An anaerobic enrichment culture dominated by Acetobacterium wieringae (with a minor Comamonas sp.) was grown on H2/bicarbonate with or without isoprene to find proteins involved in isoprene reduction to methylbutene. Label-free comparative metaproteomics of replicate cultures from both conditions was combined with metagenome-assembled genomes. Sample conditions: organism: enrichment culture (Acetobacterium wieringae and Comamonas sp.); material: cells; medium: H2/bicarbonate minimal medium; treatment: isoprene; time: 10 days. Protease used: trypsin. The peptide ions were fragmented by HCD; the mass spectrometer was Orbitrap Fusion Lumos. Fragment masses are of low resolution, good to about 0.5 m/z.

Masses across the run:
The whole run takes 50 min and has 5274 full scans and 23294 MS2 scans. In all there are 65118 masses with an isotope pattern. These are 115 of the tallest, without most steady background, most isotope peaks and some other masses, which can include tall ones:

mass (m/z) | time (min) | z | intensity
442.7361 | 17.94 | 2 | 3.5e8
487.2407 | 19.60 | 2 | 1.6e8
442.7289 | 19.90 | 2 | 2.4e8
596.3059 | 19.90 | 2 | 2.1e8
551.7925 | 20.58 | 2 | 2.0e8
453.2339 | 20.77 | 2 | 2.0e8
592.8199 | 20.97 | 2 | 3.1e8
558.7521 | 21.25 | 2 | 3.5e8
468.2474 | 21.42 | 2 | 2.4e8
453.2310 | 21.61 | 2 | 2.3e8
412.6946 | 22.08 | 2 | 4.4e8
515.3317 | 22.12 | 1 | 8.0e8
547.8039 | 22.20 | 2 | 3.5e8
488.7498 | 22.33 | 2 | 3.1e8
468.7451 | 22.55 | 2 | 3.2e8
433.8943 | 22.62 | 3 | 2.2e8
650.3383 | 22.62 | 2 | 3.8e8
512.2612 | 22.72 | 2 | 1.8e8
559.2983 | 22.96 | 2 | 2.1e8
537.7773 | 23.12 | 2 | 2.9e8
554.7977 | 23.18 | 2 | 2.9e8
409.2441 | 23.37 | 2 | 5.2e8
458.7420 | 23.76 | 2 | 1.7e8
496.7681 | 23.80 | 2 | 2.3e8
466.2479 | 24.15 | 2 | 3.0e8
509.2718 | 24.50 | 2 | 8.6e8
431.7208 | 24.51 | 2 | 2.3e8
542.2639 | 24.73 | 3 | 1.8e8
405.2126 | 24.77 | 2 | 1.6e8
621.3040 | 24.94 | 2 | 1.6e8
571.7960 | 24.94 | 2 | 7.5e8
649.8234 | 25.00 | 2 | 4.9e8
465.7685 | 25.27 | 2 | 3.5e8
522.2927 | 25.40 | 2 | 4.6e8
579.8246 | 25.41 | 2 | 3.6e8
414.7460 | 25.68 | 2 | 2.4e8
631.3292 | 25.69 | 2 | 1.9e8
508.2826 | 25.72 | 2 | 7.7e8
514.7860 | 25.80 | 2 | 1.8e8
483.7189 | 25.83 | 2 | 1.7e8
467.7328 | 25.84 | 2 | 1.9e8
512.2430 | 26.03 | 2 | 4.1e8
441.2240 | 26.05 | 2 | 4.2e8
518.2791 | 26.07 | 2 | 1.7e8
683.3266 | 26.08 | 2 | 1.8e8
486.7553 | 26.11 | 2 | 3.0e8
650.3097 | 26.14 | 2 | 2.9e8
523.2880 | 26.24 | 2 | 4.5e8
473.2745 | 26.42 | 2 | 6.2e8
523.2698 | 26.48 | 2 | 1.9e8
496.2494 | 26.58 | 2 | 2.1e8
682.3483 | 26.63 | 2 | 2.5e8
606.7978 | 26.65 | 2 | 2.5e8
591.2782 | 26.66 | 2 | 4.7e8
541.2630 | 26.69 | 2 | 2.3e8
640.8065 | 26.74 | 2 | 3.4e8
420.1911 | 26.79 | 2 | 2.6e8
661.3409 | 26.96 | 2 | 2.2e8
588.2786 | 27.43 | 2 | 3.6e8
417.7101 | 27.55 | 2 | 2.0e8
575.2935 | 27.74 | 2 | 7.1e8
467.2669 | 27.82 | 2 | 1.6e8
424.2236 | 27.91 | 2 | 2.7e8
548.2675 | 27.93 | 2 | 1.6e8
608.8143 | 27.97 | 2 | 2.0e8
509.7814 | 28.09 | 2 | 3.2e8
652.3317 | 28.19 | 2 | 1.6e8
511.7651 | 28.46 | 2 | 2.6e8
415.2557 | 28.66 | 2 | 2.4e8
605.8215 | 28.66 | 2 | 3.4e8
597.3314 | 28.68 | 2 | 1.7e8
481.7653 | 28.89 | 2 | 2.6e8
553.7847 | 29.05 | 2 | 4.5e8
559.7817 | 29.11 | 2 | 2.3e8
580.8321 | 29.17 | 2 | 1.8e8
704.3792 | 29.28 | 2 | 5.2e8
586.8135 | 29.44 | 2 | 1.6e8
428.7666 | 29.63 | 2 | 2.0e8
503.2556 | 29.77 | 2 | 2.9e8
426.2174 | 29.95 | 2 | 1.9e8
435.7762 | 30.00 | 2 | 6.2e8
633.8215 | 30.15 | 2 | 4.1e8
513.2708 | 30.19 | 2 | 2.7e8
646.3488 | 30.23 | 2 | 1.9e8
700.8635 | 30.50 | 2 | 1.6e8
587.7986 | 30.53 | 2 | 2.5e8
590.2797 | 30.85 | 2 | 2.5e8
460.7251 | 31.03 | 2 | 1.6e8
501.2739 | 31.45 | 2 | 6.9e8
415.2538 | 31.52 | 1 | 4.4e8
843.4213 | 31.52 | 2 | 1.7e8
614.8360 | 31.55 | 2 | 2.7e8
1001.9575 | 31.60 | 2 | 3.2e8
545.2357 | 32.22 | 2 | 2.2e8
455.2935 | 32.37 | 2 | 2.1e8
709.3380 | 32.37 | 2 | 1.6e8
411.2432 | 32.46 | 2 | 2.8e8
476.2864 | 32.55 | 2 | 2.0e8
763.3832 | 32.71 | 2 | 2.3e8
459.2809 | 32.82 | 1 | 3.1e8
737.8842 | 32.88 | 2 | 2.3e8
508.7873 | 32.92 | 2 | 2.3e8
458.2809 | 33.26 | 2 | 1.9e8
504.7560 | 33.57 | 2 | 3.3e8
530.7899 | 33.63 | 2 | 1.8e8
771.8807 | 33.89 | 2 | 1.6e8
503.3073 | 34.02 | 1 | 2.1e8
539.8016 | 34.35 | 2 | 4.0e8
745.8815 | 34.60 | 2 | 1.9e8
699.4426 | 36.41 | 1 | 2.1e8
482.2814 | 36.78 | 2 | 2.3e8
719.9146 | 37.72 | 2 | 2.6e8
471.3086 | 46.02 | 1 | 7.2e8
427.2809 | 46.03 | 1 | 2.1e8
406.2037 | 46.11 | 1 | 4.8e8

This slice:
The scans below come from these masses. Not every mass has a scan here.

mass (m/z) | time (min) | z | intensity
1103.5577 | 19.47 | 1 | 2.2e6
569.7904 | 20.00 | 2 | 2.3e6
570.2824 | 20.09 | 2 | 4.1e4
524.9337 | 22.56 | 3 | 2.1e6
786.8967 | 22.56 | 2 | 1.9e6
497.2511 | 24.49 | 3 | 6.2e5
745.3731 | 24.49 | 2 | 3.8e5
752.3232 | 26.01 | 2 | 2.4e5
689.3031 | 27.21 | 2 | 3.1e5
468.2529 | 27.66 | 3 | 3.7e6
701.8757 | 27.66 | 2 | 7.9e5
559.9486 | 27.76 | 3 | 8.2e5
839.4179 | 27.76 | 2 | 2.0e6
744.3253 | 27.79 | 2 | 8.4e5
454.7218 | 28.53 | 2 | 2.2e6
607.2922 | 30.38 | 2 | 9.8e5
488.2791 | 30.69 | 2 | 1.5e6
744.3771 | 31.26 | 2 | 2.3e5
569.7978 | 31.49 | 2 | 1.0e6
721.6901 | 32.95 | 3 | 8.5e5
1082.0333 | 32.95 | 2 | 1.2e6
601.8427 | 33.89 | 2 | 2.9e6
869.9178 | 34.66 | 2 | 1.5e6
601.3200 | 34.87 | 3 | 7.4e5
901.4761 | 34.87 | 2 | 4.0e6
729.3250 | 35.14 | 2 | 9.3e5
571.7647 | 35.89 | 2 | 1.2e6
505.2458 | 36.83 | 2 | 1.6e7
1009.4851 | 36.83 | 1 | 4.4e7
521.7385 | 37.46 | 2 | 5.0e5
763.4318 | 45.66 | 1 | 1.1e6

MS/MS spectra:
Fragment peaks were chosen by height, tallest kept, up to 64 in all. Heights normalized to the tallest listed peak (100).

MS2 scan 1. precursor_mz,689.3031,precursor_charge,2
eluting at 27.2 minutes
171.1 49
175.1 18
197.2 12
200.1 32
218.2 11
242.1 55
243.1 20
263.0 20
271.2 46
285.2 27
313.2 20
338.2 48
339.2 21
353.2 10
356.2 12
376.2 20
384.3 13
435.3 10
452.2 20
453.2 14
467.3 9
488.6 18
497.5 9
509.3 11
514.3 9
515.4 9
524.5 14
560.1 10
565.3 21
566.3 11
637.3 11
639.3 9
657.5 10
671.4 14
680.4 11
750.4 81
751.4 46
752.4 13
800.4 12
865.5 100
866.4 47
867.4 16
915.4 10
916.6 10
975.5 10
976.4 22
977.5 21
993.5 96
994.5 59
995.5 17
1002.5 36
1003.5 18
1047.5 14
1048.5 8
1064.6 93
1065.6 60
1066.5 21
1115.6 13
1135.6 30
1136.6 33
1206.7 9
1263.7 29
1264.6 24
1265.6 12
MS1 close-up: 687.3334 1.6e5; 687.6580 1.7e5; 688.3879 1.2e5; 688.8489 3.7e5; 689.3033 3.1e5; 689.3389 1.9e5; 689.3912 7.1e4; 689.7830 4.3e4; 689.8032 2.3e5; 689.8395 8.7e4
Ranking:
#1 M[Oxidation]DISDYQYQAK - 0.90
What each peak is:
y2-H2O: 200.1
y2: 218.2
b2: 263.0
b3: 376.2
a4: 435.3
y4: 509.3
b5-H2O: 560.1
y5: 637.3
parent-H2O^2+: 680.4
y6: 800.4
y7: 915.4
y8: 1002.5
y8 isotope: 1003.5
y9: 1115.6

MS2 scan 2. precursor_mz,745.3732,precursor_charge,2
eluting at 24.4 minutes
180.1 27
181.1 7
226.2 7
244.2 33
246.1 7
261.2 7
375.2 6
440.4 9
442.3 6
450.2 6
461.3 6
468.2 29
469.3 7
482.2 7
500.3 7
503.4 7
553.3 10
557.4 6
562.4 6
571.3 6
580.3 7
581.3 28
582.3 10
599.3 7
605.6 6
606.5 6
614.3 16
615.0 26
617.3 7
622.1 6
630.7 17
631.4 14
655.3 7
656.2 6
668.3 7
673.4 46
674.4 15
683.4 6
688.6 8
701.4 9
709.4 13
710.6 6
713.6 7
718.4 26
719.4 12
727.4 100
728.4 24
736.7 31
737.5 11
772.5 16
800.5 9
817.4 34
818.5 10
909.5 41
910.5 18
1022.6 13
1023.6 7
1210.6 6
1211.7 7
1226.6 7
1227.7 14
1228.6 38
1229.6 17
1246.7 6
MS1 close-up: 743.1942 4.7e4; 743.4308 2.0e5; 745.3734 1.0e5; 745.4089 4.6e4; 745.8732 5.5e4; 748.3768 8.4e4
Ranking:
#1 NDTHIHVPSGSTPK - 0.99
What each peak is:
y2-H2O: 226.2
y2: 244.2
a4: 440.4
b4-H2O: 450.2
b4: 468.2
b4 isotope: 469.3
a5: 553.3
y11-H2O^2+: 571.3
y11^2+: 580.3
b5: 581.3
b5 isotope: 582.3
y12^2+: 630.7
y7-H2O: 655.3
y7: 673.4
y7 isotope: 674.4
y13^2+: 688.6
b6-NH3: 701.4
b6: 718.4
b6 isotope: 719.4
parent-H2O^2+: 736.7
y8: 772.5
b7-NH3: 800.5
b7: 817.4
b7 isotope: 818.5
y9: 909.5
y9 isotope: 910.5
y10: 1022.6
y10 isotope: 1023.6
b12-H2O: 1228.6
b12: 1246.7

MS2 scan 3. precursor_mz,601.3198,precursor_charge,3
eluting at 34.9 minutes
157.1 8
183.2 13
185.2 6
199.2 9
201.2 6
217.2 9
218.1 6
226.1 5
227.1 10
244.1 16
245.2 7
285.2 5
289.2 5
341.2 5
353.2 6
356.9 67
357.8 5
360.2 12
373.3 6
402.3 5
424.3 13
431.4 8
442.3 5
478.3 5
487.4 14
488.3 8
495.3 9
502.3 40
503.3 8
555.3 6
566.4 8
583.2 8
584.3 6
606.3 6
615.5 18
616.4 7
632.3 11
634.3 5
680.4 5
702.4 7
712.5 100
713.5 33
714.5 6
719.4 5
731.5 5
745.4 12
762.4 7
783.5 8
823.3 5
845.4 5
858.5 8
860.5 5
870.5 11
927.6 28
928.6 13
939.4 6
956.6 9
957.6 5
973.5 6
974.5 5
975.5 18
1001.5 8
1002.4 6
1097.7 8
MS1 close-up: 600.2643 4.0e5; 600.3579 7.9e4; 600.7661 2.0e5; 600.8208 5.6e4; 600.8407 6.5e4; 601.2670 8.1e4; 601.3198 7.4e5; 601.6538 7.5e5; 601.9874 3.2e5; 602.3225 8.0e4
Ranking:
#1 GVFSNEAGLGSAPIAAAAAK - 0.98
What each peak is:
b2: 157.1
y2-NH3: 201.2
y3: 289.2
y8^2+: 356.9
y4: 360.2
b4-H2O: 373.3
y5: 431.4
y6: 502.3
y6 isotope: 503.3
a6: 606.3
y7: 615.5
y7 isotope: 616.4
b6: 634.3
y8: 712.5
y8 isotope: 713.5
b8-NH3: 745.4
b8: 762.4
y9: 783.5
b9-NH3: 858.5
y10: 870.5
y11: 927.6
y11 isotope: 928.6
b11-H2O: 1001.5
y13: 1097.7

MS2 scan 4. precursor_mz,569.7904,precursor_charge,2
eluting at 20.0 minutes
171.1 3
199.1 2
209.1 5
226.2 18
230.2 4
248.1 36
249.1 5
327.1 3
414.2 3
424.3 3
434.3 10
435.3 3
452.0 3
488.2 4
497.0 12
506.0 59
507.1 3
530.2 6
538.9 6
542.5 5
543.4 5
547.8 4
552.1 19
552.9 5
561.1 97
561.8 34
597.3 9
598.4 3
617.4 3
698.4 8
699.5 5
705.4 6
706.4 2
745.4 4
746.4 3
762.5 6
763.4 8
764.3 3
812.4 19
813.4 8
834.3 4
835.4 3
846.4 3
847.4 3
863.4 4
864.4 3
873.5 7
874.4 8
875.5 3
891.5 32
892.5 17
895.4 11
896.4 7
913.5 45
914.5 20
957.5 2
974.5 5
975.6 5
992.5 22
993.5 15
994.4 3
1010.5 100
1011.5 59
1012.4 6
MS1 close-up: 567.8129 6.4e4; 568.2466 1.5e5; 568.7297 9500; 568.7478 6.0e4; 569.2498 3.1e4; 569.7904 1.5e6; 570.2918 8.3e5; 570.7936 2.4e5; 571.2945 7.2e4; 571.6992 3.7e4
Ranking:
#1 KPTNTYGETK - 0.99
What each peak is:
b2-NH3: 209.1
b2: 226.2
y2-H2O: 230.2
y2: 248.1
b4-NH3: 424.3
y4: 434.3
y4 isotope: 435.3
b9^2+ or y9-H2O^2+: 497.0
y9^2+: 506.0
parent-H2O^2+: 561.1
y5: 597.3
y5 isotope: 598.4
y6: 698.4
b6: 705.4
b6 isotope: 706.4
b7-NH3: 745.4
b7: 762.5
y7: 812.4
y7 isotope: 813.4
b8-H2O: 873.5
b8-NH3: 874.4
b8-NH3 isotope: 875.5
b8: 891.5
b8 isotope: 892.5
y8-H2O: 895.4
y8: 913.5
y8 isotope: 914.5
b9-H2O: 974.5
b9-NH3: 975.6
b9: 992.5
y9: 1010.5
y9 isotope: 1011.5

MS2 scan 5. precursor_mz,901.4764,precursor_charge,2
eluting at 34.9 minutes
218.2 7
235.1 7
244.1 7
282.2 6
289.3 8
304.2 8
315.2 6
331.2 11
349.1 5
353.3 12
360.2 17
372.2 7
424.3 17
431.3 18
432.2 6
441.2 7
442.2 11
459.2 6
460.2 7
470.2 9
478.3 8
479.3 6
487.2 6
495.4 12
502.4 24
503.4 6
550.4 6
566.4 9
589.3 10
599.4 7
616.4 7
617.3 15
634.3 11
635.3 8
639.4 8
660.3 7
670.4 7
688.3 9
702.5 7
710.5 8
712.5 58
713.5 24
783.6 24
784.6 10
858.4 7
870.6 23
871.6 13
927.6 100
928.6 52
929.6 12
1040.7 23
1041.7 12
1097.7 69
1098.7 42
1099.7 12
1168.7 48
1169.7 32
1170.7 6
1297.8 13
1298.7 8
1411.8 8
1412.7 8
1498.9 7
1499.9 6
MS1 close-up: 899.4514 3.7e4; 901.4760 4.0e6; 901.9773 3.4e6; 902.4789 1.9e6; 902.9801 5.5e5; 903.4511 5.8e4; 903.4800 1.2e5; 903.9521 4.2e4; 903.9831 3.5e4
The same neutral mass as scan 3, in a different charge state and at about the same time. Shared peaks include that scan's y4, y5, y6, y8, y9, y10, y11 and y13.
Ranking:
#1 GVFSNEAGLGSAPIAAAAAK - 0.99
What each peak is:
y2: 218.2
y3: 289.3
b3: 304.2
y4: 360.2
y5: 431.3
y5 isotope: 432.2
b5-H2O: 487.2
y6: 502.4
y6 isotope: 503.4
b6-H2O: 616.4
b6-NH3: 617.3
b6: 634.3
b7-NH3: 688.3
y8: 712.5
y8 isotope: 713.5
y9: 783.6
y9 isotope: 784.6
b9-NH3: 858.4
y10: 870.6
y10 isotope: 871.6
y11: 927.6
y11 isotope: 928.6
y12: 1040.7
y12 isotope: 1041.7
y13: 1097.7
y13 isotope: 1098.7
y14: 1168.7
y14 isotope: 1169.7
y15: 1297.8
y15 isotope: 1298.7
y16: 1411.8
y16 isotope: 1412.7
y17: 1498.9
y17 isotope: 1499.9

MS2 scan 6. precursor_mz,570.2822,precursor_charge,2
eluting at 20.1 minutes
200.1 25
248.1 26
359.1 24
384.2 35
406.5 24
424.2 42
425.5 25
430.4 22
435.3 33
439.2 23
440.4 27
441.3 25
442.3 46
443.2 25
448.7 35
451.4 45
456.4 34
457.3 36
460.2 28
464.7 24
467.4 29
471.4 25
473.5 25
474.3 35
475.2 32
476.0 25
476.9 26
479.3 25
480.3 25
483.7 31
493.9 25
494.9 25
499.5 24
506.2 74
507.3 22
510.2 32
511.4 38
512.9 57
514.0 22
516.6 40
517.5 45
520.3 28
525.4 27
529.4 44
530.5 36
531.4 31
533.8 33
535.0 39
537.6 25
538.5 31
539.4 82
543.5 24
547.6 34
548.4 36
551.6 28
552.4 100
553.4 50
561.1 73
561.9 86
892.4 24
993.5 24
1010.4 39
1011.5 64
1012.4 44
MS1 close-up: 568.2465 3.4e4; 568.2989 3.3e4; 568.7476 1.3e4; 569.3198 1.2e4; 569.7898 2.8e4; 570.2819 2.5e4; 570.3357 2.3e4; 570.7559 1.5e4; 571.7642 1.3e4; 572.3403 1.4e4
Ranking:
#1 KPTN[Deamidated]TYGETK - 0.95
What each peak is:
y2: 248.1
y3-H2O: 359.1
b4-H2O: 424.2
b4: 442.3
y9^2+: 506.2
b5-H2O: 525.4
parent-H2O^2+: 561.1
b8: 892.4
b9: 993.5
y9: 1011.5
y9 isotope: 1012.4

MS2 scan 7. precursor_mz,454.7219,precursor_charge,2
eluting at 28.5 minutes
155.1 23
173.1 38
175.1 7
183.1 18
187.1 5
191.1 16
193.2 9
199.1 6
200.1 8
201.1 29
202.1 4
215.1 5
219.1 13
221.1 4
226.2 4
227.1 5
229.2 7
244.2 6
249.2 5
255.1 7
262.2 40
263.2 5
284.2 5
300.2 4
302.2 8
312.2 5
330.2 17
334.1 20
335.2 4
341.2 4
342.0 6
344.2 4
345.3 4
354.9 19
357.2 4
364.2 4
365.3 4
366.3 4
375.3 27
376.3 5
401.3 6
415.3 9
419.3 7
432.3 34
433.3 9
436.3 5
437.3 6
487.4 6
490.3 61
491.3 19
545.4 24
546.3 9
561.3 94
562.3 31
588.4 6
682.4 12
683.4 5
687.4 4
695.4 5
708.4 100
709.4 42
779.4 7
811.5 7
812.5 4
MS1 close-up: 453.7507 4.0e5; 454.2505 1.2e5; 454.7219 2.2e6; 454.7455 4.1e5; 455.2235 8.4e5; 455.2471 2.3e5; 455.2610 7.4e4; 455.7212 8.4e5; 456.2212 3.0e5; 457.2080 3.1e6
Ranking:
#1 EAFADIDK - 0.95
What each peak is:
a2: 173.1
b2-H2O: 183.1
b2: 201.1
y2-H2O: 244.2
y2: 262.2
b3-H2O: 330.2
y6^2+: 354.9
y3-H2O: 357.2
y3: 375.3
y3 isotope: 376.3
b4-H2O: 401.3
b4: 419.3
y4: 490.3
y4 isotope: 491.3
y5: 561.3
y5 isotope: 562.3
y6: 708.4
y6 isotope: 709.4
y7: 779.4

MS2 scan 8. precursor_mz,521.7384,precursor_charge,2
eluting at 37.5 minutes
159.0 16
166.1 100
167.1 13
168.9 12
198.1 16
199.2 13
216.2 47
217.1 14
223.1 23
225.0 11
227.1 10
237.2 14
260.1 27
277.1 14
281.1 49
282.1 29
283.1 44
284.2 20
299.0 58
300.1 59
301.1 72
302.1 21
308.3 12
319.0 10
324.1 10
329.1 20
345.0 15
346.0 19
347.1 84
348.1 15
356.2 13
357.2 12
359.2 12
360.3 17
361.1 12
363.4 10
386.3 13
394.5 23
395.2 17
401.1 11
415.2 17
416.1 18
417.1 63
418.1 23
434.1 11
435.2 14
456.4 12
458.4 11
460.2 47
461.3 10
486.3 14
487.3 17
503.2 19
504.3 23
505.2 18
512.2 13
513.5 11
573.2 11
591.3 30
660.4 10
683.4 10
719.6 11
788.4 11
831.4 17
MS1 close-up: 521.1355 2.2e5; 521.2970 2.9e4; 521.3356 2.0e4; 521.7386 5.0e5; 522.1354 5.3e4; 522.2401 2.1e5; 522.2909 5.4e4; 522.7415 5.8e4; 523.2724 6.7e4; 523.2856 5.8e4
Ranking:
#1 TNMIMQSAF - 0.99
What each peak is:
y1: 166.1
b2-H2O: 198.1
b2: 216.2
y2: 237.2
y3: 324.1
b3-H2O: 329.1
b3: 347.1
y4-NH3: 435.2
b4: 460.2
b4 isotope: 461.3
b5-H2O: 573.2
b5: 591.3
b7-H2O: 788.4

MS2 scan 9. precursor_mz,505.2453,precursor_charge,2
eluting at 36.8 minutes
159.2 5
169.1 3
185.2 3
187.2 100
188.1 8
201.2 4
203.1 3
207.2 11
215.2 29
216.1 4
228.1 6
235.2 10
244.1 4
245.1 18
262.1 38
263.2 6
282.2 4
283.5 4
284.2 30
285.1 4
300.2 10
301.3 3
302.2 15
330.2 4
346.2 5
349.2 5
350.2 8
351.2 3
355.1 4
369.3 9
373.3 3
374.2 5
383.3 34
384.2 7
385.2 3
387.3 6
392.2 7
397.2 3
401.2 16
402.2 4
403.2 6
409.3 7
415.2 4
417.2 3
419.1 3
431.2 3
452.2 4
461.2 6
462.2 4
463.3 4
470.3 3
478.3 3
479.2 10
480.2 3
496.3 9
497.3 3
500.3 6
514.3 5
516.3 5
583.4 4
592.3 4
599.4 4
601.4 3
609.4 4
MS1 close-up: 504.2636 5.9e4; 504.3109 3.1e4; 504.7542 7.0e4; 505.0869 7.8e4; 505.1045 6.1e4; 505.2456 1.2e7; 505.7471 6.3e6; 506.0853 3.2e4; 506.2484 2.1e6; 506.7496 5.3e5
Ranking:
#1 DVSVISFNE - 0.99
What each peak is:
a2: 187.2
b2: 215.2
y2-H2O: 244.1
y2-NH3: 245.1
y2: 262.1
b3-H2O: 284.2
b3: 302.2
b4-H2O: 383.3
b4-H2O isotope: 384.2
y3-NH3: 392.2
b4: 401.2
b4 isotope: 402.2
y3: 409.3
y4-H2O: 478.3
y4-NH3: 479.2
y4-NH3 isotope: 480.2
b5: 514.3
b6-H2O: 583.4
y5-NH3: 592.3
b6: 601.4
y5: 609.4

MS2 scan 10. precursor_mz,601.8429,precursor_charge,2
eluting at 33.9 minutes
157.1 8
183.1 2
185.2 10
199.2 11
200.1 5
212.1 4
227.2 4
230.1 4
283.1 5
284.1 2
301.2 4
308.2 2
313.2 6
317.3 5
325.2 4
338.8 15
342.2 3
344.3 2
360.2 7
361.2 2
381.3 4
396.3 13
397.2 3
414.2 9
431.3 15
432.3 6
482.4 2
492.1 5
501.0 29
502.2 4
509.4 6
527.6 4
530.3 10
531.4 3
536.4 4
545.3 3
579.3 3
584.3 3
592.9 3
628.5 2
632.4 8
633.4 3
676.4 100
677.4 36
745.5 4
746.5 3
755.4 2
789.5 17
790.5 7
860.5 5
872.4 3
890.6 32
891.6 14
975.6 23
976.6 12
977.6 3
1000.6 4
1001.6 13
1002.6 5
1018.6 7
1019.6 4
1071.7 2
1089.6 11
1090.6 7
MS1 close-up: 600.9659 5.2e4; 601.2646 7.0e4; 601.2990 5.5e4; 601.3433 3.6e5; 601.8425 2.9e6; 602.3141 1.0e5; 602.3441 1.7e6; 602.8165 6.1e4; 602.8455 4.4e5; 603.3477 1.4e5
Ranking:
#1 IAQTIPFDAVK - 0.99
What each peak is:
a2: 157.1
b2: 185.2
b3: 313.2
y3: 317.3
y6^2+: 338.8
b4-H2O: 396.3
b4: 414.2
y4: 432.3
y9-H2O^2+: 501.0
b5-H2O: 509.4
y10^2+: 545.3
y5: 579.3
parent-H2O^2+: 592.9
y6: 676.4
y6 isotope: 677.4
y7: 789.5
y7 isotope: 790.5
y8: 890.6
y8 isotope: 891.6
y9-H2O: 1000.6
y9-NH3: 1001.6
y9-NH3 isotope: 1002.6
y9: 1018.6
y9 isotope: 1019.6
y10-H2O: 1071.7
y10: 1089.6
y10 isotope: 1090.6

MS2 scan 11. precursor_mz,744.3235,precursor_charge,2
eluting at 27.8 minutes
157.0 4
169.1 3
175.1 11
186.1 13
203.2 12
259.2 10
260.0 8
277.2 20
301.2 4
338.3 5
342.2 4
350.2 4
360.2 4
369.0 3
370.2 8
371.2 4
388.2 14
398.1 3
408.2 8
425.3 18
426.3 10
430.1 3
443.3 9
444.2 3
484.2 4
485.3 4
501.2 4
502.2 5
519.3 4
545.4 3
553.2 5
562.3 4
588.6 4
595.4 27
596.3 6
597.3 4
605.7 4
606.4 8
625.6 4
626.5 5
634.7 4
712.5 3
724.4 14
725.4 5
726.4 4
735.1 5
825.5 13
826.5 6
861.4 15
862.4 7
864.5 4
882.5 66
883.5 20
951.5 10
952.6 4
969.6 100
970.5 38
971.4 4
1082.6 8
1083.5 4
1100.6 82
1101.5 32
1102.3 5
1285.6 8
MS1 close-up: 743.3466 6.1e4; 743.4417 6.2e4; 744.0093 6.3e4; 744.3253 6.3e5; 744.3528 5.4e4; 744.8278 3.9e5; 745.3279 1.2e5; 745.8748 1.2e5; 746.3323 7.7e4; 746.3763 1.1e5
Ranking:
#1 SDGQMSGTEGLSYR - 0.99
What each peak is:
a2 or y1: 175.1
b2-NH3: 186.1
b2: 203.2
y2: 338.3
a4: 360.2
b4-H2O: 370.2
b4: 388.2
y3-NH3: 408.2
y3: 425.3
y9^2+: 485.3
b5-H2O: 501.2
b5-NH3: 502.2
b5: 519.3
y5: 595.4
y5 isotope: 596.3
y6: 724.4
y6 isotope: 725.4
y7: 825.5
y7 isotope: 826.5
y8-H2O: 864.5
y8: 882.5
y8 isotope: 883.5
y9-H2O: 951.5
y9-H2O isotope: 952.6
y9: 969.6
y9 isotope: 970.5
y10-H2O: 1082.6
y10: 1100.6
y10 isotope: 1101.5
y12: 1285.6

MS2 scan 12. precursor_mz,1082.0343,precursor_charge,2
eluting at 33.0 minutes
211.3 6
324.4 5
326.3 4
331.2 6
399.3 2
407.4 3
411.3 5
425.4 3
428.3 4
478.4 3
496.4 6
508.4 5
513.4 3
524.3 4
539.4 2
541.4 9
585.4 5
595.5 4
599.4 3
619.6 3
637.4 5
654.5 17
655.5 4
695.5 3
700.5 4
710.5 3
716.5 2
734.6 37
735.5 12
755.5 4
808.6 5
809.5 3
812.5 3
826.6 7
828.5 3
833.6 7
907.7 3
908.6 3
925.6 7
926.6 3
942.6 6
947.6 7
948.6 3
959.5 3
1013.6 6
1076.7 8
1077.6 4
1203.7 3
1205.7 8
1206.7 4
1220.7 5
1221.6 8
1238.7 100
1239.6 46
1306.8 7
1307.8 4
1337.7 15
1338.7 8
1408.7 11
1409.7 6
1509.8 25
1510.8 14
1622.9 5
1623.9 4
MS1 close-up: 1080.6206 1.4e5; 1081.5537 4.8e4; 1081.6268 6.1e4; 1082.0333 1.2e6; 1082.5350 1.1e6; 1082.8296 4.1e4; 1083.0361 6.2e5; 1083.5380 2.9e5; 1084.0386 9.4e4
Ranking:
#1 TNDPLITAVPQANQDSYTSK - 0.99
What each peak is:
b3: 331.2
b4-NH3: 411.3
b4: 428.3
a5: 513.4
b5-NH3: 524.3
b5: 541.4
y5: 585.4
b6-NH3: 637.4
b6: 654.5
b6 isotope: 655.5
y6: 700.5
b7: 755.5
b8-H2O: 808.6
b8: 826.6
y7: 828.5
b9-H2O: 907.7
b9: 925.6
b9 isotope: 926.6
y8: 942.6
y9: 1013.6
b12-H2O: 1203.7
y11-H2O: 1220.7
y11: 1238.7
y11 isotope: 1239.6
y12: 1337.7
y12 isotope: 1338.7
y13: 1408.7
y13 isotope: 1409.7
y14: 1509.8
y14 isotope: 1510.8
y15: 1622.9
y15 isotope: 1623.9

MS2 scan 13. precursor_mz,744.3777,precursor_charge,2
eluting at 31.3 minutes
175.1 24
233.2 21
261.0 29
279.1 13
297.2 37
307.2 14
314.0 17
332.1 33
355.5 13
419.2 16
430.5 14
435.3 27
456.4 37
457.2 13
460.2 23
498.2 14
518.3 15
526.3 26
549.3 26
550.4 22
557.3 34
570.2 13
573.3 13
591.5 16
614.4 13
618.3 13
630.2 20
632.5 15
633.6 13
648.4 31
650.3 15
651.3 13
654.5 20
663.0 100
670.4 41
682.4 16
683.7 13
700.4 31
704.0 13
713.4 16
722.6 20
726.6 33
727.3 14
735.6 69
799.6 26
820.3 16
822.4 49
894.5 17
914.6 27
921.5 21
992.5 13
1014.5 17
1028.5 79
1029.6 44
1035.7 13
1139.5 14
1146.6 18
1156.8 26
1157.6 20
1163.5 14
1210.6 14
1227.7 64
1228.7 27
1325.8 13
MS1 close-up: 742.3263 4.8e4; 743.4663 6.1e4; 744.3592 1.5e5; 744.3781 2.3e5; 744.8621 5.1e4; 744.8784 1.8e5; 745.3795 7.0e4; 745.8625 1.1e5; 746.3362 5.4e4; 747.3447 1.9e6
Ranking:
#1 YPAQNDELTPALR - 0.99
What each peak is:
y1: 175.1
a2: 233.2
b2: 261.0
b3: 332.1
y4: 456.4
y4 isotope: 457.2
b4: 460.2
y5: 557.3
y11^2+: 614.4
y12^2+: 663.0
y6: 670.4
parent-H2O^2+: 735.6
y7: 799.6
y8: 914.6
b9-H2O: 1014.5
y9: 1028.5
y9 isotope: 1029.6
y10-NH3: 1139.5
y11-NH3: 1210.6
y11: 1227.7
y11 isotope: 1228.7

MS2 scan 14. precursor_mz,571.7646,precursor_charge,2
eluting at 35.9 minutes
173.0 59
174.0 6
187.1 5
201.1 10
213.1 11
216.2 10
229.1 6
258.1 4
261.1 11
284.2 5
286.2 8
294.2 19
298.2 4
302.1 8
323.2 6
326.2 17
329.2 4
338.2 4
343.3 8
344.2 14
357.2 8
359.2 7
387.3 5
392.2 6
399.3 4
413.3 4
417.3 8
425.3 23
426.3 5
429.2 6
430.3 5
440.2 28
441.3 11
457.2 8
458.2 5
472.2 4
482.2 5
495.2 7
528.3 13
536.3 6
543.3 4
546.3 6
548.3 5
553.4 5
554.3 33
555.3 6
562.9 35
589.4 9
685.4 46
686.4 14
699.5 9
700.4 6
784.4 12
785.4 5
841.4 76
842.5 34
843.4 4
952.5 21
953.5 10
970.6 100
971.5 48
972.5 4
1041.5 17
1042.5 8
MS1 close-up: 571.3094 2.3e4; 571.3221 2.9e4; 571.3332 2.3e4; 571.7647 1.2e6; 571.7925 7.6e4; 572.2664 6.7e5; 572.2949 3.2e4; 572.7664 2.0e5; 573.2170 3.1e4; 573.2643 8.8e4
Ranking:
#1 TAEGVMEMFK - 0.99
What each peak is:
b2: 173.0
b3-H2O: 284.2
y2: 294.2
b3: 302.1
y5^2+: 343.3
b4: 359.2
y3: 425.3
y3 isotope: 426.3
b5-H2O: 440.2
b5-H2O isotope: 441.3
b5: 458.2
y4-H2O: 536.3
y4: 554.3
y4 isotope: 555.3
parent-H2O^2+: 562.9
b6: 589.4
y5: 685.4
y5 isotope: 686.4
y6: 784.4
y6 isotope: 785.4
y7: 841.4
y7 isotope: 842.5
y8-H2O: 952.5
y8-H2O isotope: 953.5
y8: 970.6
y8 isotope: 971.5
y9: 1041.5
y9 isotope: 1042.5

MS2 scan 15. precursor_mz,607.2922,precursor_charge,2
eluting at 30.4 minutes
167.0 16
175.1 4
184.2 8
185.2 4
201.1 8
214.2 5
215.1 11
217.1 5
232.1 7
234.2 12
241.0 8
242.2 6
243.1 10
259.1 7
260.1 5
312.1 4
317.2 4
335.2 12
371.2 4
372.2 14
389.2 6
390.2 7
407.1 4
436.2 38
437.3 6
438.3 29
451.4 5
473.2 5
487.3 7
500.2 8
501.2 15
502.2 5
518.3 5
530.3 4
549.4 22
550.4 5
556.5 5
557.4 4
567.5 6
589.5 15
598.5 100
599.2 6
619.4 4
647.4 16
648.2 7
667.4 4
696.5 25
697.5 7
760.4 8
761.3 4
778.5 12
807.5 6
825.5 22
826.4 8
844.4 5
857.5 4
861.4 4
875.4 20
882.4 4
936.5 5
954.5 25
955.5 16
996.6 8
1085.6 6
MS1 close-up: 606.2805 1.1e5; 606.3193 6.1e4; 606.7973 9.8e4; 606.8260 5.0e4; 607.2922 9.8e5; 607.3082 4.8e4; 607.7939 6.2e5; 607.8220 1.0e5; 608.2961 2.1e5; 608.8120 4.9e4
Ranking:
#1 QMEEFITTSK - 0.99
What each peak is:
y2-NH3: 217.1
a2: 232.1
y2: 234.2
b2-NH3: 243.1
b2: 260.1
y3-H2O: 317.2
y3: 335.2
b3-H2O: 371.2
b3-NH3: 372.2
b3: 389.2
y4: 436.2
y4 isotope: 437.3
b4-H2O: 500.2
b4-NH3: 501.2
b4-NH3 isotope: 502.2
b4: 518.3
y5: 549.4
y5 isotope: 550.4
parent-H2O^2+: 598.5
y6: 696.5
y6 isotope: 697.5
b6-H2O: 760.4
b6: 778.5
y7-H2O: 807.5
y7: 825.5
y7 isotope: 826.4
b7-H2O: 861.4
y8-H2O: 936.5
y8: 954.5
y8 isotope: 955.5
y9: 1085.6

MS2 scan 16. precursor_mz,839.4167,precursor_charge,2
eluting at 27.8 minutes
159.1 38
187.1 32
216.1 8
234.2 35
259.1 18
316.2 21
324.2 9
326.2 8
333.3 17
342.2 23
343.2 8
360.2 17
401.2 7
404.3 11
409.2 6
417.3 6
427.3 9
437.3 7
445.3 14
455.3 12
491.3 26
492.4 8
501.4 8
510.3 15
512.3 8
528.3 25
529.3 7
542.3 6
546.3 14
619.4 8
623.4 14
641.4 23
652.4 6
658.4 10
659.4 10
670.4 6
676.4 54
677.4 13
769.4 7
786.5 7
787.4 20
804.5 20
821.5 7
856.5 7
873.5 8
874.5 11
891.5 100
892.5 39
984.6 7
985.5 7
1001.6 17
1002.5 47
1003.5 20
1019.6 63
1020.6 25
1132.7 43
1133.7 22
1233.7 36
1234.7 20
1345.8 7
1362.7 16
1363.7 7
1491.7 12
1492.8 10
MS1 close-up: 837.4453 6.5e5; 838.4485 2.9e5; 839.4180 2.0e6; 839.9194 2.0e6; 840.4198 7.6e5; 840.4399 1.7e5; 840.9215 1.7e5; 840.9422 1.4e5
Ranking:
#1 SVEETLQSQGQSAVSK - 0.99
What each peak is:
a2: 159.1
b2: 187.1
y2-H2O: 216.1
y2: 234.2
b3: 316.2
y3: 333.3
y4: 404.3
a4: 417.3
b4-H2O: 427.3
y9-H2O^2+: 437.3
b4: 445.3
y5: 491.3
y5 isotope: 492.4
y10-H2O^2+: 501.4
y10^2+: 510.3
b5-H2O: 528.3
b5: 546.3
y6: 619.4
b6-H2O: 641.4
y7-H2O: 658.4
b6 or y7-NH3: 659.4
y7: 676.4
y7 isotope: 677.4
b7-H2O: 769.4
y8-H2O: 786.5
b7: 787.4
y8: 804.5
b8-H2O: 856.5
y9-H2O: 873.5
b8: 874.5
y9: 891.5
y9 isotope: 892.5
b9-H2O: 984.6
y10-H2O: 1001.6
b9: 1002.5
b9 isotope: 1003.5
y10: 1019.6
y10 isotope: 1020.6
y11: 1132.7
y11 isotope: 1133.7
y12: 1233.7
y12 isotope: 1234.7
y13: 1362.7
y13 isotope: 1363.7
y14: 1491.7
y14 isotope: 1492.8

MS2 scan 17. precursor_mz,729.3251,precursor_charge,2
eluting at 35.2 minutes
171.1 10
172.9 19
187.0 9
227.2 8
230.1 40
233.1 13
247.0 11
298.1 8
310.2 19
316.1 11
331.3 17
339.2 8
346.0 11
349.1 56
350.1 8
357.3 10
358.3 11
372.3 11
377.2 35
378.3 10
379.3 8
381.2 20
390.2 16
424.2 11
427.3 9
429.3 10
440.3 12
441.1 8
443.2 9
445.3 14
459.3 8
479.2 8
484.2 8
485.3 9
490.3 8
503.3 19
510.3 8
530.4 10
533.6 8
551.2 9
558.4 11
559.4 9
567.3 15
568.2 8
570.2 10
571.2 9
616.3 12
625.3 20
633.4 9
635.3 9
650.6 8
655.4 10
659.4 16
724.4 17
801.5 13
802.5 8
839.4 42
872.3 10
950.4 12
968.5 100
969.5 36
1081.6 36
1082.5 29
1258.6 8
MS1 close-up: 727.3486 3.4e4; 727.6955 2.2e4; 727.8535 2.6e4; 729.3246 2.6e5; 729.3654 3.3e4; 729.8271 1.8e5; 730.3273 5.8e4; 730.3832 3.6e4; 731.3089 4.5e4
Ranking:
#1 DGGFIEDVDEAYK - 0.99
What each peak is:
b2: 172.9
b3: 230.1
y2: 310.2
a4: 349.1
b4: 377.2
b4 isotope: 378.3
y3: 381.2
b5: 490.3
y4: 510.3
y5: 625.3
y6: 724.4
y7: 839.4
y8-H2O: 950.4
y8: 968.5
y8 isotope: 969.5
y9: 1081.6
y9 isotope: 1082.5

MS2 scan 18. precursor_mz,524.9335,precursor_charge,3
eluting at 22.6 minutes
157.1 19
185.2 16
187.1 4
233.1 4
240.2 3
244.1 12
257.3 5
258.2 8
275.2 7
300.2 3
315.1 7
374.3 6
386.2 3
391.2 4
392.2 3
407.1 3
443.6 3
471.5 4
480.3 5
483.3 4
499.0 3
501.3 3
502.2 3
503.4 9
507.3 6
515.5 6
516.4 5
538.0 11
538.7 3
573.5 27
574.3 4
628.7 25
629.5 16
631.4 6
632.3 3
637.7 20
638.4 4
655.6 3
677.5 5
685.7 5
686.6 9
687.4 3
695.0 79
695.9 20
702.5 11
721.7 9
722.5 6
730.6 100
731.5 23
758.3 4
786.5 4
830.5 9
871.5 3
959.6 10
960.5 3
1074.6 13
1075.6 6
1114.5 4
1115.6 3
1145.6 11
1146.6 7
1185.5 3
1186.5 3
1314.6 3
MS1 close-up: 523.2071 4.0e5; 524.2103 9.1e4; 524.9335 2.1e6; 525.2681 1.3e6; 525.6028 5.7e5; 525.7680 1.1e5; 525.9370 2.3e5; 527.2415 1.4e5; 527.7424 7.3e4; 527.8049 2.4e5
Ranking:
#1 IADQADEQAKEVQK - 0.99
What each peak is:
a2: 157.1
b2: 185.2
y2-H2O: 257.3
y2-NH3: 258.2
y2: 275.2
b3: 300.2
y3: 374.3
y8^2+: 480.3
y4: 503.4
y9^2+: 538.0
y10^2+: 573.5
y11-H2O^2+ or y11-NH3^2+: 628.7
y5: 631.4
y5 isotope: 632.3
y11^2+: 637.7
y12^2+: 695.0
y6: 702.5
y13-H2O^2+: 721.7
y13^2+: 730.6
y7: 830.5
b8: 871.5
y8: 959.6
y8 isotope: 960.5
y9: 1074.6
y9 isotope: 1075.6
y10: 1145.6
y10 isotope: 1146.6

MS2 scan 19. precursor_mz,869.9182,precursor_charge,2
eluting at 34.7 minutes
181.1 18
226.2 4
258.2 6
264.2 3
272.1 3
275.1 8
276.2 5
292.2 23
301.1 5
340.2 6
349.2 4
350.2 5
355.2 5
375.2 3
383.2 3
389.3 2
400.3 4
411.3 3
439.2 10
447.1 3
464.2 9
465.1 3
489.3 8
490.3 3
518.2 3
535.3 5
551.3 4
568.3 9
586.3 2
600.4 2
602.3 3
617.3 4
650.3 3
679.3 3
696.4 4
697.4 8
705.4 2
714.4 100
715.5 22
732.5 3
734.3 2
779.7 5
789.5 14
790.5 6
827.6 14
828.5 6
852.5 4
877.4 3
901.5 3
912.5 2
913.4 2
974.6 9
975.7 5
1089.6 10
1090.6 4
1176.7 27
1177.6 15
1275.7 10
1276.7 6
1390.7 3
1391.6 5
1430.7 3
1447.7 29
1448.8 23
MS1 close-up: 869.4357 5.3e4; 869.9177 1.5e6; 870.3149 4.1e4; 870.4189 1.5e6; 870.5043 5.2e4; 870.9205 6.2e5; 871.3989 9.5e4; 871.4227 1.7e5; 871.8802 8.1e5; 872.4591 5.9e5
Ranking:
#1 YQGDVSDFLPQNVEK - 0.99
What each peak is:
y2-H2O: 258.2
a2: 264.2
b2-NH3: 275.1
y2: 276.2
b2: 292.2
b3: 349.2
y3: 375.2
b4: 464.2
b4 isotope: 465.1
y4: 489.3
y4 isotope: 490.3
a5: 535.3
y5-NH3: 600.4
y5: 617.3
b6: 650.3
y6-H2O: 696.4
y6-NH3: 697.4
y6: 714.4
y6 isotope: 715.5
y7: 827.6
y7 isotope: 828.5
b8: 912.5
y8: 974.6
y8 isotope: 975.7
y9: 1089.6
y9 isotope: 1090.6
y10: 1176.7
y10 isotope: 1177.6
y11: 1275.7
y11 isotope: 1276.7
y12: 1390.7
y13-NH3: 1430.7
y13: 1447.7
y13 isotope: 1448.8

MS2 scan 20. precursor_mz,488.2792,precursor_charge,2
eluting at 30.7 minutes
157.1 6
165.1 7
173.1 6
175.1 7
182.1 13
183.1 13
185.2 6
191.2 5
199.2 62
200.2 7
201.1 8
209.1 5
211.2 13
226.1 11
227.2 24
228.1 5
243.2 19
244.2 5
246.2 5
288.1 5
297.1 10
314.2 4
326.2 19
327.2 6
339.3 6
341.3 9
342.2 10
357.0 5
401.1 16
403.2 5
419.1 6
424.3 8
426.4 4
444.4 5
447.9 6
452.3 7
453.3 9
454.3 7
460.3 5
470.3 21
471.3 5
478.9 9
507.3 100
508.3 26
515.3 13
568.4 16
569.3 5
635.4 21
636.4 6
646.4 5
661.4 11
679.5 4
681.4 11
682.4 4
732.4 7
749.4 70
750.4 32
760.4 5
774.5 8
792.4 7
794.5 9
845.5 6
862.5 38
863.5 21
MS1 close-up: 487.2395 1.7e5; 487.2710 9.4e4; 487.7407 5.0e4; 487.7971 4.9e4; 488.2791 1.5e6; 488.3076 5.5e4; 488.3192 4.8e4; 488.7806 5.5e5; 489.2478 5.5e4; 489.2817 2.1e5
Ranking:
#1 ILNKPLDY - 0.99
What each peak is:
y1: 182.1
a2: 199.2
b2-H2O: 209.1
b2: 227.2
y2: 297.1
b3: 341.3
b4-NH3: 452.3
y4: 507.3
y4 isotope: 508.3
y5: 635.4
y5 isotope: 636.4
b6-H2O: 661.4
b6: 679.5
y6-NH3: 732.4
y6: 749.4
y6 isotope: 750.4
b7: 794.5
y7-NH3: 845.5
y7: 862.5
y7 isotope: 863.5

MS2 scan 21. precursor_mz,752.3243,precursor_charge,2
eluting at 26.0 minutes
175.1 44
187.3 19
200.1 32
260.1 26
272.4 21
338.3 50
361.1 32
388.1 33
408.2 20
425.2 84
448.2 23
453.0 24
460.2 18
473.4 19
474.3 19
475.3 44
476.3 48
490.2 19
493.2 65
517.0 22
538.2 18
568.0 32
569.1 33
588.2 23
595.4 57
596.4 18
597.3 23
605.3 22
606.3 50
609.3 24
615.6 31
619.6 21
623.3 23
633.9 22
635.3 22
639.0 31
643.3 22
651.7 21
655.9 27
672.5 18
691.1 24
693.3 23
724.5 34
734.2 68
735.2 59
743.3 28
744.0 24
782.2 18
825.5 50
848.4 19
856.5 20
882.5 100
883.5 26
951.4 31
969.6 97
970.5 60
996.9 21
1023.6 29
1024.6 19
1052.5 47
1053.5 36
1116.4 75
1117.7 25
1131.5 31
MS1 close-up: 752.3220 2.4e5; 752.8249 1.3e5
Against scan 11, this peptide measures about 16.00 Da heavier. Recurring here: scan 11's b4, y2, y3, y5, y6, y7, y8 and y9. Shifted by that mass: scan 11's y10 to 1116.4.
Ranking:
#1 SDGQM[Oxidation]SGTEGLSYR - 0.99
What each peak is:
a2 or y1: 175.1
b3: 260.1
y2: 338.3
b4: 388.1
y3: 425.2
y5: 595.4
y5 isotope: 596.4
b6-NH3: 605.3
y12^2+: 651.7
y6: 724.5
parent-H2O^2+: 743.3
y7: 825.5
y8: 882.5
y8 isotope: 883.5
y9: 969.6
y9 isotope: 970.5
y10: 1116.4

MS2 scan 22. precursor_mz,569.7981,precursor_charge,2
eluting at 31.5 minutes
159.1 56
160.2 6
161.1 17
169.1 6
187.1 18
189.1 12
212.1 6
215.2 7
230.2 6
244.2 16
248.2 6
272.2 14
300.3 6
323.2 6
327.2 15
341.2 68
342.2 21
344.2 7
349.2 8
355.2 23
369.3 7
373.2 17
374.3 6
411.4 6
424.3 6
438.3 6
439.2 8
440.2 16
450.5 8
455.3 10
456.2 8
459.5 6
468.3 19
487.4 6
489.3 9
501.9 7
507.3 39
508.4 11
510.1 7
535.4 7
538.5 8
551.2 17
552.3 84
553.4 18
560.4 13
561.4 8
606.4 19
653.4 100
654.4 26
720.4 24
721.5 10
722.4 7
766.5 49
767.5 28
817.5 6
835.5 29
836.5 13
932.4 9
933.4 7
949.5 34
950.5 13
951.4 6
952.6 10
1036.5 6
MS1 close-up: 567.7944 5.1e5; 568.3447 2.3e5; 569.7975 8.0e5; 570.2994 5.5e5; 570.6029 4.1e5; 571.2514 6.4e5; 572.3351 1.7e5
Ranking:
#1 EGWITPNPPK - 0.99
What each peak is:
b2-H2O: 169.1
b2: 187.1
y2: 244.2
y3-H2O: 323.2
y6^2+: 327.2
y3: 341.2
b3-H2O: 355.2
b3: 373.2
b3 isotope: 374.3
y4-NH3: 438.3
y4: 455.3
b4-H2O: 468.3
y5-NH3: 535.4
y5: 552.3
y5 isotope: 553.4
y6: 653.4
y6 isotope: 654.4
y7: 766.5
y7 isotope: 767.5
y8: 952.6

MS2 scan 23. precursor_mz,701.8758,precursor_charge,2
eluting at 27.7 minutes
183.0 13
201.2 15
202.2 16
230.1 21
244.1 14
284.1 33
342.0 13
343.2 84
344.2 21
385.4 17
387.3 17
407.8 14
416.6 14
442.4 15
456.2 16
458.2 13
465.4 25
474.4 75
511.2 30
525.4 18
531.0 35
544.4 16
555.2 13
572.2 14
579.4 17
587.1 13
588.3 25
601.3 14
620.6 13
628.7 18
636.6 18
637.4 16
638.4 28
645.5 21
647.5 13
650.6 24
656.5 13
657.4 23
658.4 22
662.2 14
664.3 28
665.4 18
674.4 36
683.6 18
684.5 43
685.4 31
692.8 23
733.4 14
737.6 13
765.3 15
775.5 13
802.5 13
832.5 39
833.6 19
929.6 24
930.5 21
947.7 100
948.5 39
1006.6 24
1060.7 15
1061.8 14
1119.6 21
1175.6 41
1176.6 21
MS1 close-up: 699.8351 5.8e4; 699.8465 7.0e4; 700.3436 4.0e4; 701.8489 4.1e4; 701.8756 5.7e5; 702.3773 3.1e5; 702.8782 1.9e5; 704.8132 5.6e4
Ranking:
#1 INDLN[Deamidated]GHLQIHK - 0.98
What each peak is:
y2: 284.1
b3: 343.2
b4: 456.2
y8^2+: 474.4
y4: 525.4
y9^2+: 531.0
y10^2+: 588.3
y5: 638.4
y11^2+: 645.5
parent-H2O^2+: 692.8
b7: 765.3
y6: 775.5
y7: 832.5
y7 isotope: 833.6
y8: 947.7
y8 isotope: 948.5
b9: 1006.6
y9: 1060.7
b10: 1119.6
y10: 1175.6
y10 isotope: 1176.6

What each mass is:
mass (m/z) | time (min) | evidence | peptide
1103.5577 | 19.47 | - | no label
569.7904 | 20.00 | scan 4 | KPTNTYGETK
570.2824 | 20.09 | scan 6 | KPTN[Deamidated]TYGETK
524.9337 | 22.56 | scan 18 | IADQADEQAKEVQK
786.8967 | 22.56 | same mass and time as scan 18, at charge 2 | IADQADEQAKEVQK
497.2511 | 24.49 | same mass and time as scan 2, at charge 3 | NDTHIHVPSGSTPK
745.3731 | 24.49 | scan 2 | NDTHIHVPSGSTPK
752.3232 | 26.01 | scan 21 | SDGQM[Oxidation]SGTEGLSYR
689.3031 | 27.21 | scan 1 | M[Oxidation]DISDYQYQAK
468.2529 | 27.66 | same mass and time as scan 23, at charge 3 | INDLN[Deamidated]GHLQIHK
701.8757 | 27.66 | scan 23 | INDLN[Deamidated]GHLQIHK
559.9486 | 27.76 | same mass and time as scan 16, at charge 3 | SVEETLQSQGQSAVSK
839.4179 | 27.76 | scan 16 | SVEETLQSQGQSAVSK
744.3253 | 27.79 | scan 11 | SDGQMSGTEGLSYR
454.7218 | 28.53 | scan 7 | EAFADIDK
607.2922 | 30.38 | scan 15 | QMEEFITTSK
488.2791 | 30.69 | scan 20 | ILNKPLDY
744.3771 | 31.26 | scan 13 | YPAQNDELTPALR
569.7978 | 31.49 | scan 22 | EGWITPNPPK
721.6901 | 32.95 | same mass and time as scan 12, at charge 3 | TNDPLITAVPQANQDSYTSK
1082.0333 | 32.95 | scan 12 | TNDPLITAVPQANQDSYTSK
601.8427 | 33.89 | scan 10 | IAQTIPFDAVK
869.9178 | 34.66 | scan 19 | YQGDVSDFLPQNVEK
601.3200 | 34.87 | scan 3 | GVFSNEAGLGSAPIAAAAAK
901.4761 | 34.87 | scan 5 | GVFSNEAGLGSAPIAAAAAK
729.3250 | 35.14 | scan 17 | DGGFIEDVDEAYK
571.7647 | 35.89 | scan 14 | TAEGVMEMFK
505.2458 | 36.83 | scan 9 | DVSVISFNE
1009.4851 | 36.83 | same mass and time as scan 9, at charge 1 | DVSVISFNE
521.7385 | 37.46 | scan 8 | TNMIMQSAF
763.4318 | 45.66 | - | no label